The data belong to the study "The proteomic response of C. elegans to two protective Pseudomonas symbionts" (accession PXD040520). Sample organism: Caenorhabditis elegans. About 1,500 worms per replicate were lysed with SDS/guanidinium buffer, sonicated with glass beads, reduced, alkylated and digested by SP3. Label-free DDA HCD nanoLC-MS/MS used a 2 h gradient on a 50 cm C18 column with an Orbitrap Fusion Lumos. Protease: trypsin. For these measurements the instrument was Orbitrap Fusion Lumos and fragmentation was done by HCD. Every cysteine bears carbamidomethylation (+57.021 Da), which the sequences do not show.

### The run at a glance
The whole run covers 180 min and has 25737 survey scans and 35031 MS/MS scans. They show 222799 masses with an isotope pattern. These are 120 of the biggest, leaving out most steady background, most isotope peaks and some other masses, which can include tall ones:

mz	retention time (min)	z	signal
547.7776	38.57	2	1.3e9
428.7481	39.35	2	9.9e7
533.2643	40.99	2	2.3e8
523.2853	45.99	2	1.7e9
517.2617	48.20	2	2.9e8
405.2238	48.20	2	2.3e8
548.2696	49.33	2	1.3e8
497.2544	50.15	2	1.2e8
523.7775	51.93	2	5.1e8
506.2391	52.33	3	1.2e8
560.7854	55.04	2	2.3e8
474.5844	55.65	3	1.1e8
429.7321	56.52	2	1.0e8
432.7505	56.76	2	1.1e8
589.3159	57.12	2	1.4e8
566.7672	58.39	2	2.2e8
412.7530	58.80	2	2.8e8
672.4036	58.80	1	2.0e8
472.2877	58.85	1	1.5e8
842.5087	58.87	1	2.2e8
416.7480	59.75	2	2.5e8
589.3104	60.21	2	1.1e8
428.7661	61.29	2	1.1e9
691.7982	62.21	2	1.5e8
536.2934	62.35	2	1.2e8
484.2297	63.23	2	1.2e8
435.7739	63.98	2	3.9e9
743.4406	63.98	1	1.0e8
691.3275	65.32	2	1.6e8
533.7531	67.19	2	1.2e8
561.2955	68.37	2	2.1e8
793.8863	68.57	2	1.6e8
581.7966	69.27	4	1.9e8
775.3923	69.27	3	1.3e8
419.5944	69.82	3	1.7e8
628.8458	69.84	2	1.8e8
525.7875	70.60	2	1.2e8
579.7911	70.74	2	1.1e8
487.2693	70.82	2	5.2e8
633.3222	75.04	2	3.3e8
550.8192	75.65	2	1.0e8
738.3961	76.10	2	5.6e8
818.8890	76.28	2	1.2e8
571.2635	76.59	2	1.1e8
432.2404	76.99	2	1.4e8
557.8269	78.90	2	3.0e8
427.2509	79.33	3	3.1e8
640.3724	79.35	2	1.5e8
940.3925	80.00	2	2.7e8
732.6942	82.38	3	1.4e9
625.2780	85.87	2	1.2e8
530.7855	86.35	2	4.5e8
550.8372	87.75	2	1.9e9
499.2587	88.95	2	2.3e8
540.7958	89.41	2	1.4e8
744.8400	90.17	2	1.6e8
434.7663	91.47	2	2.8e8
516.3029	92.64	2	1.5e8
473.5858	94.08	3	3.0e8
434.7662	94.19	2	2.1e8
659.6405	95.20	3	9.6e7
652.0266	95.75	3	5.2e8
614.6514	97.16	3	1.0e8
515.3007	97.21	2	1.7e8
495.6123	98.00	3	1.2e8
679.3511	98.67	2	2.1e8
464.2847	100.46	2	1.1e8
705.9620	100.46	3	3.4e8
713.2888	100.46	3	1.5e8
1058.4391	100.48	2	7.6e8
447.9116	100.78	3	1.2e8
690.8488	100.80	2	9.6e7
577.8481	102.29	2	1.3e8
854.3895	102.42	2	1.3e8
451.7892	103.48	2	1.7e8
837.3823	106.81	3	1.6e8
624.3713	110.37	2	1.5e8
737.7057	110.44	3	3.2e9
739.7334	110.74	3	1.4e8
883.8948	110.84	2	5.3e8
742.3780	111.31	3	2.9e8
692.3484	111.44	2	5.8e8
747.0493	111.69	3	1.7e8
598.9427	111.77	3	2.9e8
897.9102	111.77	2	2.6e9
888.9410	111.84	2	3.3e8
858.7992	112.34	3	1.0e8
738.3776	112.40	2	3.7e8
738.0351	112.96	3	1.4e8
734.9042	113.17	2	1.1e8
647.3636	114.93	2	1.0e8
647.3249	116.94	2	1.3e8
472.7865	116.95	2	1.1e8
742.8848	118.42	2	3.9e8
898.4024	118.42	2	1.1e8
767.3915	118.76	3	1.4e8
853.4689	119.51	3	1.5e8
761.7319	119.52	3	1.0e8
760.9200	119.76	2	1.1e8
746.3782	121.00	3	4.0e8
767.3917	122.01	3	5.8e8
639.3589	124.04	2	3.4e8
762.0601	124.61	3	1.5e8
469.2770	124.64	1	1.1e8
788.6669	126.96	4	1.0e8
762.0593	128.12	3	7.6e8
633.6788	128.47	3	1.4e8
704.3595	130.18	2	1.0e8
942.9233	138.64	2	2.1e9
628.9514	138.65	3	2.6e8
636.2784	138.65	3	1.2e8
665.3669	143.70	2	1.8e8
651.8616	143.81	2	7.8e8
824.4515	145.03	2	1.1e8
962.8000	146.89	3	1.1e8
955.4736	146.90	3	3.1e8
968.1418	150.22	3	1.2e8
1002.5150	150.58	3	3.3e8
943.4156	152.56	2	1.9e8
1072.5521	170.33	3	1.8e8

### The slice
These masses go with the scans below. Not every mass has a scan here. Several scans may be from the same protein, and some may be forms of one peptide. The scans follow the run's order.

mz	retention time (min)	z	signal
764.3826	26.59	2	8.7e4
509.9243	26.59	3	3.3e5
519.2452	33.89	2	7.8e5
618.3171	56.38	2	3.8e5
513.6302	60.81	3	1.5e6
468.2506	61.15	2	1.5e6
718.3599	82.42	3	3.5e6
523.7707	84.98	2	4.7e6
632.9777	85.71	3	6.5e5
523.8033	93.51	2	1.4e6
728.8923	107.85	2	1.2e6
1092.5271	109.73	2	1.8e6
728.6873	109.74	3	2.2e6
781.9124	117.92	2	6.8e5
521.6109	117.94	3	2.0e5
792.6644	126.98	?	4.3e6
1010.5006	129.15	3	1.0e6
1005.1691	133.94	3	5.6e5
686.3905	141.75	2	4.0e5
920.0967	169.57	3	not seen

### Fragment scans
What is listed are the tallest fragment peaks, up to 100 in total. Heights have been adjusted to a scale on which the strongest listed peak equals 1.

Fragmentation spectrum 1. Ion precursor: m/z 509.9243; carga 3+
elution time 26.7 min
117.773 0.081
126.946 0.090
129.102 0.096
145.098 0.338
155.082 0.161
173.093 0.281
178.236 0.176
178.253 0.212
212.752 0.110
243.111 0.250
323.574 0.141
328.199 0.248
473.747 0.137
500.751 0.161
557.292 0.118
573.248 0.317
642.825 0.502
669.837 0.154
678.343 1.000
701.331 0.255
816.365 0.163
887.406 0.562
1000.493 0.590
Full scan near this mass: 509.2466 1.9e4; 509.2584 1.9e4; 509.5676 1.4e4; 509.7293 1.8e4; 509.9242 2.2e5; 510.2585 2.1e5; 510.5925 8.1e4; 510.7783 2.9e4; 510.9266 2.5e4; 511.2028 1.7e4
Identified fragments: 129.102 [y1-H2O], 145.098 [a2], 155.082 [b2-H2O], 173.093 [b2], 243.111 [internal AGN], 500.751 [y8++], 557.292 [y9++], 573.248 [y4], 642.825 [y11++], 678.343 [y12++], 816.365 [y6], 887.406 [y7], 1000.493 [y8]
Rank 1: ATAGNIIADKHCEK (99%)
From: Proteasome subunit beta (pbs-2, O62102)

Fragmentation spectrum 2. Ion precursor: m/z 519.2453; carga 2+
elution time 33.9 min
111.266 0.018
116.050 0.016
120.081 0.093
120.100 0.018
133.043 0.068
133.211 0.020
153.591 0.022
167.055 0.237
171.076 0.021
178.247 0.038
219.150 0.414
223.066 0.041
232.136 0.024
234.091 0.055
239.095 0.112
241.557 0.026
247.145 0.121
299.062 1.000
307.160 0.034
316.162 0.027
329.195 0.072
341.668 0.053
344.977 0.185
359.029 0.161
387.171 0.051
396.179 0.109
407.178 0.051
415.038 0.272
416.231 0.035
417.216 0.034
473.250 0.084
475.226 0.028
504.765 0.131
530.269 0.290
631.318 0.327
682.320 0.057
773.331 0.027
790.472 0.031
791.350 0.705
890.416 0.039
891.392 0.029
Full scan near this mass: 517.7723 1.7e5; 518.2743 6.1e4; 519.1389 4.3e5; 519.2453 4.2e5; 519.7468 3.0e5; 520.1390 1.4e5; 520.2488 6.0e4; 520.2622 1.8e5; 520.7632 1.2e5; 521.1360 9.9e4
Identified fragments: 120.081 [imm F], 133.043 [imm C(cam)], 219.150 [a2], 247.145 [b2], 307.160 [y7-H2O++], 316.162 [y7++], 329.195 [y3], 387.171 [y8-H2O++], 396.179 [y8++], 407.178 [b3], 416.231 [y4], 473.250 [y5], 530.269 [y6], 631.318 [y7], 773.331 [y8-H2O], 791.350 [y8], 890.416 [y9]
Rank 1: FVCTGGSPGR (99%)
From: Uridine and thymidine phosphorylase (upp-1, Q23588)

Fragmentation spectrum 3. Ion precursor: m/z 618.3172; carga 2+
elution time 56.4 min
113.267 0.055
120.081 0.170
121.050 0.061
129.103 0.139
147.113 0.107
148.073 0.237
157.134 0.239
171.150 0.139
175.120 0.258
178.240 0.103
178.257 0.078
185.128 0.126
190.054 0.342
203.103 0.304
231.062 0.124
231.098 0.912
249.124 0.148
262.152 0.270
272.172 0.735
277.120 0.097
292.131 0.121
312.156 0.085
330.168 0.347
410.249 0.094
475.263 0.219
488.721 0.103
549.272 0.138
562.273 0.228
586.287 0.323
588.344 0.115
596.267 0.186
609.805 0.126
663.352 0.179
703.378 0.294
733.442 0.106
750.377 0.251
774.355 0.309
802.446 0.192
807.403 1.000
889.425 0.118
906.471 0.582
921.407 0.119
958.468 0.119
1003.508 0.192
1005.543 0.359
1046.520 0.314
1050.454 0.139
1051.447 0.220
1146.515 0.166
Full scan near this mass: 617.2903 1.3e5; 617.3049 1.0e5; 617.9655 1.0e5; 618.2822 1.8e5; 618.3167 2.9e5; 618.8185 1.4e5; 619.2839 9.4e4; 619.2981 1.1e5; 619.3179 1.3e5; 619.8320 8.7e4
Identified fragments: 120.081 [imm F], 129.103 [y1-H2O], 147.113 [y1], 203.103 [a2], 231.098 [b2], 312.156 [b3-H2O], 330.168 [b3], 609.805 [p-NH3++], 663.352 [y6], 750.377 [y7], 807.403 [y8], 906.471 [y9], 1005.543 [y10]
Rank 1: TEVVGSGPNTFK (99%)
From: Vacuolar protein sorting-associated protein 26 (vps-26, O01258)

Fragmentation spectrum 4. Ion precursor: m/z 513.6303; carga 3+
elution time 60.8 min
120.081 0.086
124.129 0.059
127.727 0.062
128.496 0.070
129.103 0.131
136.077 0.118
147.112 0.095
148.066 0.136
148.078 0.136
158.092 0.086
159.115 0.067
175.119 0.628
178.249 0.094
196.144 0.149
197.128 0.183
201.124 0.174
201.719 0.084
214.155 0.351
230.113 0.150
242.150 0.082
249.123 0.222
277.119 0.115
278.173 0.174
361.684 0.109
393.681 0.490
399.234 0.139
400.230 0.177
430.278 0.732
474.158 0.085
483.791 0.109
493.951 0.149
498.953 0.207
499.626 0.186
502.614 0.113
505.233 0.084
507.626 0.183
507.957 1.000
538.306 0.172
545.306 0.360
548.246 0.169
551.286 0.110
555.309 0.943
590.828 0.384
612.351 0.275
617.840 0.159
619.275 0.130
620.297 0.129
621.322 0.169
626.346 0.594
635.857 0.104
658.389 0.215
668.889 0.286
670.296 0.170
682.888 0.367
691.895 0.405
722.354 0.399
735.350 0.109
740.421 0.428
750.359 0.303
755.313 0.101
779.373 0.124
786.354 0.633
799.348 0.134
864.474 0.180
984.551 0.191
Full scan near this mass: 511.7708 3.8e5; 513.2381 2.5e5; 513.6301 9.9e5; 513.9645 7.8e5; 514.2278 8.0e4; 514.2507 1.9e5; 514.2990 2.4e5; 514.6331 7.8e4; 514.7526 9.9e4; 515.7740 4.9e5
Identified fragments: 158.092 [y1-NH3], 175.119 [y1], 214.155 [internal QL-CO], 230.113 [internal TQ], 242.150 [internal QL], 278.173 [b4++], 399.234 [b3], 430.278 [y4], 507.626 [p-H2O+++], 507.957 [p-NH3+++], 538.306 [b4-NH3], 545.306 [y5], 555.309 [b9++], 590.828 [b10++], 626.346 [b11++], 658.389 [y6], 682.888 [b12++], 691.895 [y12++], 864.474 [b7-NH3], 984.551 [y9]
Rank 1: RIERPTQLDAALR (99%)
From: Uridine and thymidine phosphorylase (upp-1, Q23588)

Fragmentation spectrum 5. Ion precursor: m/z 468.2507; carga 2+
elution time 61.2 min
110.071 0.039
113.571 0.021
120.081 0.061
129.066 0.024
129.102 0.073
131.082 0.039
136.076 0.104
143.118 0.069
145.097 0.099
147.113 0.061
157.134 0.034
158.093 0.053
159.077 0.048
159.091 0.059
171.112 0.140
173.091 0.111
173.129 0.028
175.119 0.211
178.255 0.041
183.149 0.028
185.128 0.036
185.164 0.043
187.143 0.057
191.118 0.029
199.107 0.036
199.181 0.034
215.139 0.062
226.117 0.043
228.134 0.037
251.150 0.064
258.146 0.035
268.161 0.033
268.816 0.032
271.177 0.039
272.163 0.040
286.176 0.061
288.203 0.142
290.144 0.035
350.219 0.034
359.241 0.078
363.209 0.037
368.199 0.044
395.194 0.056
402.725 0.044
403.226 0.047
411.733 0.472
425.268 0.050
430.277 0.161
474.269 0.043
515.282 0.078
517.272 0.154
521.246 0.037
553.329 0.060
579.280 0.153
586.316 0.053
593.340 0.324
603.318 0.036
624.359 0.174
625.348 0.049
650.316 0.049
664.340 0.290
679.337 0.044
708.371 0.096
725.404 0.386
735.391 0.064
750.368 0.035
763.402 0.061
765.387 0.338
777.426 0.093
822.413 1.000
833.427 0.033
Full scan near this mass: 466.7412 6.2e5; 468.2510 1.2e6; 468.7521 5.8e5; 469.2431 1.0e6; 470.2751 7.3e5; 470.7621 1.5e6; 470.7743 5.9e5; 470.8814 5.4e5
Identified fragments: 136.076 [imm Y], 143.118 [a2], 157.134 [internal AI-CO], 158.093 [y1-NH3], 171.112 [b2], 175.119 [y1], 185.128 [internal AI], 228.134 [b3], 271.177 [y2-NH3], 288.203 [y2], 359.241 [y3], 430.277 [y4], 593.340 [y5], 708.371 [y6], 765.387 [y7], 822.413 [y8]
Rank 1: LGGDYAAIR (99%)
From: Plasma membrane calcium-transporting ATPase mca-1 (mca-1, G5EFR6)

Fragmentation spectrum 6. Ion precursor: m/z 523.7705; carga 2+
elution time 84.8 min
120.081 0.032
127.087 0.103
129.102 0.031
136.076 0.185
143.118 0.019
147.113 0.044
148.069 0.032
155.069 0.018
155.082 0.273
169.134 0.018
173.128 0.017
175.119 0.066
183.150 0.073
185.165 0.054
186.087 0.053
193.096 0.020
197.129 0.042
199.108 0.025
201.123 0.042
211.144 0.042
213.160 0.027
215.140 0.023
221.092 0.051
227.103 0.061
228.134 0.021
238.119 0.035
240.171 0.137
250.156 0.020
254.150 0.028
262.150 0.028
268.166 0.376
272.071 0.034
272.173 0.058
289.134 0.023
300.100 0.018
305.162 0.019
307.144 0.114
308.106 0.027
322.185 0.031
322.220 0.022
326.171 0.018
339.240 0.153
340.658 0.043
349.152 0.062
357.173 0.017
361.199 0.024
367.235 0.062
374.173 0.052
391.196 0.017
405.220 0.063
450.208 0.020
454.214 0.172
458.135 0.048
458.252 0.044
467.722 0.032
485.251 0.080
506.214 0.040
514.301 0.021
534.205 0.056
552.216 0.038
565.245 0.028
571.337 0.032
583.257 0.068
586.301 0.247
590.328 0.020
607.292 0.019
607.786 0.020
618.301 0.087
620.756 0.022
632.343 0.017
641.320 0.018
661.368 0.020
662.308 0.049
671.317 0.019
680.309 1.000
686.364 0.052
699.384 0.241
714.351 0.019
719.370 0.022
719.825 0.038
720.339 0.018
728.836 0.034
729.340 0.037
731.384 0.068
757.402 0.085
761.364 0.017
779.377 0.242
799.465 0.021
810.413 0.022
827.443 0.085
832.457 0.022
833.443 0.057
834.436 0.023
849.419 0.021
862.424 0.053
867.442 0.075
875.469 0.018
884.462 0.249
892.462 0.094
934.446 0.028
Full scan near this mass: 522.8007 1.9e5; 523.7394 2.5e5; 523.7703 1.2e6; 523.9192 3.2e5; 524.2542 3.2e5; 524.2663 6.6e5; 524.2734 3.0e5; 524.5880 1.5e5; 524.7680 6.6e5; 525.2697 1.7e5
Identified fragments: 120.081 [imm F], 127.087 [a2], 129.102 [y1-H2O], 147.113 [y1], 155.082 [b2], 169.134 [internal VP-CO], 183.150 [internal PI-CO], 185.165 [internal IV-CO], 197.129 [internal VP], 199.108 [internal PE-CO], 211.144 [internal PI], 213.160 [internal IV], 227.103 [internal PE], 240.171 [a3], 250.156 [b3-H2O], 268.166 [b3], 289.134 [y2-H2O], 307.144 [y2], 308.106 [internal FC], 326.171 [internal VPE], 339.240 [a4], 340.658 [y5++], 367.235 [b4], 374.173 [internal PEF], 454.214 [y3], 534.205 [internal PEFC], 565.245 [y4-H2O], 583.257 [y4], 680.309 [y5], 761.364 [y6-H2O], 779.377 [y6], 892.462 [y7]
Rank 1: GPIVPEFCK (99%)
From: Proteasome subunit beta (pbs-2, O62102)
Looks chimeric with: YGQLTYFR, charge 2, m/z 524.27; its peaks: 175.119 [y1], 221.092 [b2], 349.152 [b3], 485.251 [y3], 586.301 [y4], 699.384 [y5], 827.443 [y6], 884.462 [y7]

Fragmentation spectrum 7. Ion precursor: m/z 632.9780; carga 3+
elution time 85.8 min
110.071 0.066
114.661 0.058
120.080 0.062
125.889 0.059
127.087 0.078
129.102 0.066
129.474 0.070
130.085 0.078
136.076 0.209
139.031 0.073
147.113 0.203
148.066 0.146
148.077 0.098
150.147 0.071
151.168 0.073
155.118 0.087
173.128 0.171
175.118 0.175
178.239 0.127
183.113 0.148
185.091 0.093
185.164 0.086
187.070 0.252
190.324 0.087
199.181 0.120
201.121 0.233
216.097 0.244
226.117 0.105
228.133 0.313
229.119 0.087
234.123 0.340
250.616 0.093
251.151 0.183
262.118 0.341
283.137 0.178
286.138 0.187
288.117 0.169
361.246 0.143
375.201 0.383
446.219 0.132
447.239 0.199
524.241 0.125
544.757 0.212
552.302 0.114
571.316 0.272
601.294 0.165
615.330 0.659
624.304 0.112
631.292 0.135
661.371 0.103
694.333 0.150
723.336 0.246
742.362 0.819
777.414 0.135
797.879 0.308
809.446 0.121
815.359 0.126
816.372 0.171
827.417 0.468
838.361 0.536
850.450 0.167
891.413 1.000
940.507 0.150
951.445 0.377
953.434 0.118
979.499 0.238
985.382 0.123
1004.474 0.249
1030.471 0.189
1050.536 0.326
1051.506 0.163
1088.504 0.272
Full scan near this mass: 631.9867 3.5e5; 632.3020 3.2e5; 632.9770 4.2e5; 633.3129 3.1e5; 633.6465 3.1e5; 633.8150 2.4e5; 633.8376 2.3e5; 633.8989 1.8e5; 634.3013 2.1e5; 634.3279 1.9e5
Identified fragments: 110.071 [imm H], 136.076 [imm Y], 175.118 [y1], 187.070 [b2], 283.137 [internal PAN], 286.138 [b3], 544.757 [y9++], 601.294 [y10++], 723.336 [y6], 742.362 [y13++], 797.879 [y14-NH3++], 838.361 [y7], 951.445 [y8], 1088.504 [y9]
Rank 1: GEVQPANLHIN(+0.98)GDYNVR (99%)
From: Plasma membrane calcium-transporting ATPase mca-1 (mca-1, G5EFR6)

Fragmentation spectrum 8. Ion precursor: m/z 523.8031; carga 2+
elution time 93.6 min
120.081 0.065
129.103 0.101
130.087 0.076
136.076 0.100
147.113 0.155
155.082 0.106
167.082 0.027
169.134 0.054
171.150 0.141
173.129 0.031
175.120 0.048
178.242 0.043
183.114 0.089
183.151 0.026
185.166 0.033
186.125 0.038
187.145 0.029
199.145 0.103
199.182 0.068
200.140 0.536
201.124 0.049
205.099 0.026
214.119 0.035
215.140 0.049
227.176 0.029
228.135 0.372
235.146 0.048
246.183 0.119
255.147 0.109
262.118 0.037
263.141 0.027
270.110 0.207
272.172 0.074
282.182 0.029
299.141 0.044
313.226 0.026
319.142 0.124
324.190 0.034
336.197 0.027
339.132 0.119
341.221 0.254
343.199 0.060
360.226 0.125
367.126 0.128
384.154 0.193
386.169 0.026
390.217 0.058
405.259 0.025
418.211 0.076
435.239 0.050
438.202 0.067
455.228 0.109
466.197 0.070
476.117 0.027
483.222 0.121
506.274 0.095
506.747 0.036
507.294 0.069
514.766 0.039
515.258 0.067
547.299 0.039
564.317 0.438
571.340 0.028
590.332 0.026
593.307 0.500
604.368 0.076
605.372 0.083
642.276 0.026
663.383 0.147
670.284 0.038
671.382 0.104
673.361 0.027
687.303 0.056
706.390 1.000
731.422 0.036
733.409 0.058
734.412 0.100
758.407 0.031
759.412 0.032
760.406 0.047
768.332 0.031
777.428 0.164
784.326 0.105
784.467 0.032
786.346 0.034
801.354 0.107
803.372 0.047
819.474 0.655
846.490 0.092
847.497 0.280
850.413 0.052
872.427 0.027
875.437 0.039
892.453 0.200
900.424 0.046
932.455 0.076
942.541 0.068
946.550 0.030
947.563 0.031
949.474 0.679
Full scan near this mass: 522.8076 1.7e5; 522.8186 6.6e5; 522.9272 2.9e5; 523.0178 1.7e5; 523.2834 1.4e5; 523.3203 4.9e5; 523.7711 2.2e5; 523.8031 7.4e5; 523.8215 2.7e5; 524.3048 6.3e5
Identified fragments: 136.076 [imm Y], 175.120 [y1], 200.140 [a2], 228.135 [b2], 255.147 [y2-NH3], 272.172 [y2], 313.226 [a3], 324.190 [b3-NH3], 341.221 [b3], 418.211 [y3-NH3], 435.239 [y3], 506.274 [y4], 593.307 [y5], 706.390 [y6], 758.407 [b7-NH3], 819.474 [y7]
Rank 1: NLILSAYPR (99%)
From: CCR4-NOT transcription complex subunit let-711 (let-711, Q20937)

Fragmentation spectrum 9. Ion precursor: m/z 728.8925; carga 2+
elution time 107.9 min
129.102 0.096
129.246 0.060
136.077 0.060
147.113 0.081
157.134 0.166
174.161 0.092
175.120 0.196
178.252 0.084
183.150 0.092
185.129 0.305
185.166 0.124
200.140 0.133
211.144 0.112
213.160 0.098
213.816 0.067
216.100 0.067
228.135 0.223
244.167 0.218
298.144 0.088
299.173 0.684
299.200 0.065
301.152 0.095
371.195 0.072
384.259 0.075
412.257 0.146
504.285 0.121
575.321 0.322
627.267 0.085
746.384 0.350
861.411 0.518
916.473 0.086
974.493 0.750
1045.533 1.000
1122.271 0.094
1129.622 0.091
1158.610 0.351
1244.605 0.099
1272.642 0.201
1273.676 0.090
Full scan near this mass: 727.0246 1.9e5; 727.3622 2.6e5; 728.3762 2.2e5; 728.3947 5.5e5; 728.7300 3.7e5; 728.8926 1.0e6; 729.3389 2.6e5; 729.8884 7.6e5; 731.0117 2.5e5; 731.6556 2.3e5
Identified fragments: 157.134 [a2], 175.120 [y1], 185.129 [b2], 200.140 [internal LN-CO], 228.135 [internal LN], 299.173 [b3], 412.257 [b4], 504.285 [y4], 746.384 [y6], 861.411 [y7], 974.493 [y8], 1045.533 [y9], 1158.610 [y10]
Rank 1: ALNLALDNQLTDR (99%)
From: EGF-like domain-containing protein (kola-2, Q21850)

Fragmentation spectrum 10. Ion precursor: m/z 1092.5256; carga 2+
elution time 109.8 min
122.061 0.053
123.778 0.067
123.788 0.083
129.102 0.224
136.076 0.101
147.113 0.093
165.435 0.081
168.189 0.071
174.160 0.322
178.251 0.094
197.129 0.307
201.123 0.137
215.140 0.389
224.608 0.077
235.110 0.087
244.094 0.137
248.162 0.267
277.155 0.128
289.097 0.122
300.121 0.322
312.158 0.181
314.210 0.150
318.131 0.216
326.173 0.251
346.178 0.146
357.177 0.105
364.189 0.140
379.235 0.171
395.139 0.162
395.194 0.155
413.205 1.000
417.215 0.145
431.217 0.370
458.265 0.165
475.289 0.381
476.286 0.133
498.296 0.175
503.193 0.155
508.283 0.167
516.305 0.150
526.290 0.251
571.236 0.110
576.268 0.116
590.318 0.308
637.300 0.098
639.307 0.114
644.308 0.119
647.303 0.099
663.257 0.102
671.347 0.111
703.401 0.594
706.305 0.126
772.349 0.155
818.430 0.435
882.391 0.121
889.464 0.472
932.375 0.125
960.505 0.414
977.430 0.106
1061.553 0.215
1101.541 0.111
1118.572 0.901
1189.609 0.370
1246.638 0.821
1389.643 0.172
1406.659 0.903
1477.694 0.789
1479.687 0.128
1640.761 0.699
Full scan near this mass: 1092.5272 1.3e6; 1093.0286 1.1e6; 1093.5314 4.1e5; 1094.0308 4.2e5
Identified fragments: 129.102 [y1-H2O], 136.076 [imm Y], 147.113 [y1], 197.129 [b2-H2O], 201.123 [internal SI], 215.140 [b2], 235.110 [internal YA], 244.094 [internal DQ], 248.162 [y2], 277.155 [internal IY], 289.097 [internal ACG], 300.121 [internal TES-H2O], 318.131 [internal TES], 326.173 [b3-H2O], 346.178 [internal SIY-H2O], 357.177 [internal LDQ], 364.189 [internal SIY], 395.139 [internal YAC], 413.205 [b4-H2O], 431.217 [b4], 458.265 [y4-NH3], 475.289 [y4], 526.290 [b5-H2O], 590.318 [y5], 703.401 [y6], 818.430 [y7], 889.464 [y8], 960.505 [y9], 1061.553 [y10], 1101.541 [y11-NH3], 1118.572 [y11], 1189.609 [y12], 1246.638 [y13], 1389.643 [y14-NH3], 1406.659 [y14], 1477.694 [y15], 1640.761 [y16]
Rank 1: LTESIYACGAGTAADLDQVTK (99%)
From: Proteasome subunit beta (pbs-2, O62102)

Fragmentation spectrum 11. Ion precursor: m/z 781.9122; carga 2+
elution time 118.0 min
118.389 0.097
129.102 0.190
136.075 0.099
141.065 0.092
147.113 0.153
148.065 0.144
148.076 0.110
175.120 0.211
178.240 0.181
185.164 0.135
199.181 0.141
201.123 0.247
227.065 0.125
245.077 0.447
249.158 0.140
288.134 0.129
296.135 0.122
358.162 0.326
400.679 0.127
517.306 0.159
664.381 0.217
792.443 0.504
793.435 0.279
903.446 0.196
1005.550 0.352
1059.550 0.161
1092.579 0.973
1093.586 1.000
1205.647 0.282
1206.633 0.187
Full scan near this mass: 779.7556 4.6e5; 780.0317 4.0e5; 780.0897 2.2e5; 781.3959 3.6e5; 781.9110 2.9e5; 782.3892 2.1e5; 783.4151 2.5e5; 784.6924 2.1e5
Identified fragments: 175.120 [y1], 201.123 [internal IS], 227.065 [b2-H2O], 245.077 [b2], 358.162 [b3], 517.306 [y5], 664.381 [y6], 792.443 [y7], 1005.550 [y9], 1092.579 [y10], 1093.586 [y10 iso1]
Rank 1: EDIISNVQFATAVR (99%)
From: CCR4-NOT transcription complex subunit let-711 (let-711, Q20937)

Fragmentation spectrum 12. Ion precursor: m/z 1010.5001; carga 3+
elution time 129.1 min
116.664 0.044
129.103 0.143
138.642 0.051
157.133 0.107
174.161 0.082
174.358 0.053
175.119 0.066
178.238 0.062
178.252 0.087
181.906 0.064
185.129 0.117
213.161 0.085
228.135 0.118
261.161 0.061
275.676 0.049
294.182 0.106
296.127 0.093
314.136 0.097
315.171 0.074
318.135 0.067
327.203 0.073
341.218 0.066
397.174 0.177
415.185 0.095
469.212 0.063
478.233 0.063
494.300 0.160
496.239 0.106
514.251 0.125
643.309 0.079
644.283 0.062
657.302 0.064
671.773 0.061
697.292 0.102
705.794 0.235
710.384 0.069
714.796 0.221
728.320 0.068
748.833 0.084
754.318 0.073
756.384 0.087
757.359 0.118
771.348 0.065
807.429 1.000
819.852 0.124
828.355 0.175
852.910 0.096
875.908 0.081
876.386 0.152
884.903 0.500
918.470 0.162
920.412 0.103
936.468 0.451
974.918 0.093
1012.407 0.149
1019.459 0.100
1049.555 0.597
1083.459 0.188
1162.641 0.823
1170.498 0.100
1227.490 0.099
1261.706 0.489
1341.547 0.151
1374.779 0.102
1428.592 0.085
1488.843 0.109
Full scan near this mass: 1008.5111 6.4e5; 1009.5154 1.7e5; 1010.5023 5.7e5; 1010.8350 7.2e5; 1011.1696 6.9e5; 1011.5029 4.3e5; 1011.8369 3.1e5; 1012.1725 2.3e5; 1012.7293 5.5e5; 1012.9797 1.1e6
Identified fragments: 129.103 [y1-H2O], 157.133 [a2], 185.129 [b2], 213.161 [internal LV], 228.135 [internal LN], 294.182 [y2], 296.127 [internal EPS-H2O], 314.136 [internal EPS], 327.203 [internal NLV], 341.218 [internal LNL], 415.185 [internal PSET], 494.300 [y4], 514.251 [internal PSETV], 705.794 [b15-H2O++], 710.384 [y6], 714.796 [b15++], 771.348 [b16++], 807.429 [y7], 819.852 [b17-NH3++], 828.355 [b17++], 875.908 [b18-H2O++], 876.386 [b18-NH3++], 884.903 [b18++], 918.470 [y8-H2O], 936.468 [y8], 1012.407 [b10], 1019.459 [b11-CH4SO], 1049.555 [y9], 1083.459 [b11], 1162.641 [y10], 1170.498 [b12], 1227.490 [b13], 1261.706 [y11], 1341.547 [b14], 1374.779 [y12], 1428.592 [b15], 1488.843 [y13]
Rank 1: ALEAGM(+15.99)HGDNASGNSLNLVIIEPSETVFK (99%)
From: Proteasome subunit beta (pbs-2, O62102)

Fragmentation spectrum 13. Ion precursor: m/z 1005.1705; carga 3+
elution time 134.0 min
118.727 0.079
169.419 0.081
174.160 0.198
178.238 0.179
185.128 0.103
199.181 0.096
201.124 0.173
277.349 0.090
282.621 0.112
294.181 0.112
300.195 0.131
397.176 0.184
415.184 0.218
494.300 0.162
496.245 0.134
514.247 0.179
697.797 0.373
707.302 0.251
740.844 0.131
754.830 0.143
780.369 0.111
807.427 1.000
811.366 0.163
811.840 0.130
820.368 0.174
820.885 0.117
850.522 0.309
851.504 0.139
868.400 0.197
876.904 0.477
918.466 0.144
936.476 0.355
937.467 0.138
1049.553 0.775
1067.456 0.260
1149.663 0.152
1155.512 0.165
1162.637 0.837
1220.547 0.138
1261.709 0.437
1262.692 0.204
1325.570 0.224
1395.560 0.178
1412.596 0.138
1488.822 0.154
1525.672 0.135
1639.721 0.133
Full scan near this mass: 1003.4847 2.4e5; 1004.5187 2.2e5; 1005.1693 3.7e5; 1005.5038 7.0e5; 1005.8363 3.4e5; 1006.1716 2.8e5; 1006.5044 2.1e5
Against scan 12, this peptide measures about 15.99 Da lighter. The peaks in common include that scan's y2, y4, y7, y8, y9, y10, y11 and y13. Moved by the same mass, divided by the ion's charge: that scan's b11 to 1067.456, b14 to 1325.570, b15 to 1412.596, b17++ to 820.368, b18++ to 876.904.
Identified fragments: 185.128 [b2], 201.124 [internal SL], 294.181 [y2], 415.184 [internal PSET], 494.300 [y4], 697.797 [b15-H2O++], 754.830 [b16-NH3++], 807.427 [y7], 811.366 [b17-H2O++], 811.840 [b17-NH3++], 820.368 [b17++], 868.400 [b18-NH3++], 876.904 [b18++], 918.466 [y8-H2O], 936.476 [y8], 1049.553 [y9], 1067.456 [b11], 1162.637 [y10], 1261.709 [y11], 1325.570 [b14], 1395.560 [b15-NH3], 1412.596 [b15], 1488.822 [y13], 1525.672 [b16], 1639.721 [b17]
Rank 1: ALEAGMHGDNASGNSLNLVIIEPSETVFK (90%)
From: Proteasome subunit beta (pbs-2, O62102)

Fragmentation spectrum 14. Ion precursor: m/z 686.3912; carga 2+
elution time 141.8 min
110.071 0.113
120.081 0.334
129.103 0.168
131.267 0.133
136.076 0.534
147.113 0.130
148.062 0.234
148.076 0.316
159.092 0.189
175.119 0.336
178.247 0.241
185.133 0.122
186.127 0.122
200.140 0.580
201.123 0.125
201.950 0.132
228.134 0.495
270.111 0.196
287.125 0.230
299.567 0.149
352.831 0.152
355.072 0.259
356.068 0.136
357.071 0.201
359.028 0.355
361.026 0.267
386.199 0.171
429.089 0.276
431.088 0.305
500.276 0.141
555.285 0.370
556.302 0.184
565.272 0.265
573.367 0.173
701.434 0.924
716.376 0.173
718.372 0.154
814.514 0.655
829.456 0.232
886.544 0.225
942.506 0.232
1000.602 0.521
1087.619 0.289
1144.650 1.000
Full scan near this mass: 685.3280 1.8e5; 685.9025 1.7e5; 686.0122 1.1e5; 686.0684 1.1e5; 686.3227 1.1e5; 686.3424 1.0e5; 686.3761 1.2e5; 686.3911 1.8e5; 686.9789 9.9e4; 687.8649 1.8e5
Identified fragments: 159.092 [imm W], 175.119 [y1], 200.140 [a2], 228.134 [b2], 573.367 [y5], 701.434 [y7], 814.514 [y8], 1000.602 [y9], 1087.619 [y10], 1144.650 [y11]
Rank 1: NLGSWLGAITIAR (99%)
From: CCR4-NOT transcription complex subunit let-711 (let-711, Q20937)

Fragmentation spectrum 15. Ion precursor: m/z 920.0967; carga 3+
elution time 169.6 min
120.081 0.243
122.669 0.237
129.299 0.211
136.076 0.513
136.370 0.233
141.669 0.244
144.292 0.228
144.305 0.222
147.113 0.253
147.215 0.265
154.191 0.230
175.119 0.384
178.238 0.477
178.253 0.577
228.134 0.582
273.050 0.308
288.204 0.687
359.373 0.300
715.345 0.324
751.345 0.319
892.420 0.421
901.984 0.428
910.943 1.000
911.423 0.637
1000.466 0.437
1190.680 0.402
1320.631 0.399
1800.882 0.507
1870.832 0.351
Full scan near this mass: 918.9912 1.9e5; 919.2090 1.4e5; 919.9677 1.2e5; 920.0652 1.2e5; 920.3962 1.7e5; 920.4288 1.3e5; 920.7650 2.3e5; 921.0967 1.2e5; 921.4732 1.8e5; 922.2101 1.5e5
Identified fragments: -
Rank 1: unknown

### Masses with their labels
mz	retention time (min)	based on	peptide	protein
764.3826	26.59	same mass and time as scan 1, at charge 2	ATAGNIIADKHCEK	pbs-2
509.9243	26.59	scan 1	ATAGNIIADKHCEK	pbs-2
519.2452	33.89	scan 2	FVCTGGSPGR	upp-1
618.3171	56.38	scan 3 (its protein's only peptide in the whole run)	TEVVGSGPNTFK	vps-26 (rests on one peptide)
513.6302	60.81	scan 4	RIERPTQLDAALR	upp-1
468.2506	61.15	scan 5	LGGDYAAIR	mca-1
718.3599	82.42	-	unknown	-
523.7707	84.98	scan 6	GPIVPEFCK	pbs-2
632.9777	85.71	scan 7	GEVQPANLHIN(+0.98)GDYNVR	mca-1
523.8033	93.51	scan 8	NLILSAYPR	let-711
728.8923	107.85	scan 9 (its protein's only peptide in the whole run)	ALNLALDNQLTDR	kola-2 (rests on one peptide)
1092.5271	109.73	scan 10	LTESIYACGAGTAADLDQVTK	pbs-2
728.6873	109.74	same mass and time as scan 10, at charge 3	LTESIYACGAGTAADLDQVTK	pbs-2
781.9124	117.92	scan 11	EDIISNVQFATAVR	let-711
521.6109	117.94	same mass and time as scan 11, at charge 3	EDIISNVQFATAVR	let-711
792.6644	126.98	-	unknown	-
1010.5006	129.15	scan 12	ALEAGM(+15.99)HGDNASGNSLNLVIIEPSETVFK	pbs-2
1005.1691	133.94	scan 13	ALEAGMHGDNASGNSLNLVIIEPSETVFK	pbs-2
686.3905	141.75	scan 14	NLGSWLGAITIAR	let-711
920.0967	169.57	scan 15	unknown	-

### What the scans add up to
- Scans 1, 6, 10, 12 and 13: 4 peptides of Proteasome subunit beta (pbs-2, O62102). These scans cover residues 66-79, 83-103 and 204-241 of its 277 residues.
- Scans 2 and 4: 2 peptides of Uridine and thymidine phosphorylase (upp-1, Q23588). These scans cover residues 47-56 and 162-174 of its 295 residues.
- Scans 5 and 7: 2 peptides of Plasma membrane calcium-transporting ATPase mca-1 (mca-1, G5EFR6). These scans cover residues 563-571 and 1100-1116 of its 1252 residues.
- Scans 8, 11 and 14: 3 peptides of CCR4-NOT transcription complex subunit let-711 (let-711, Q20937). These scans cover residues 1117-1130, 1380-1392 and 2375-2383 of its 2641 residues.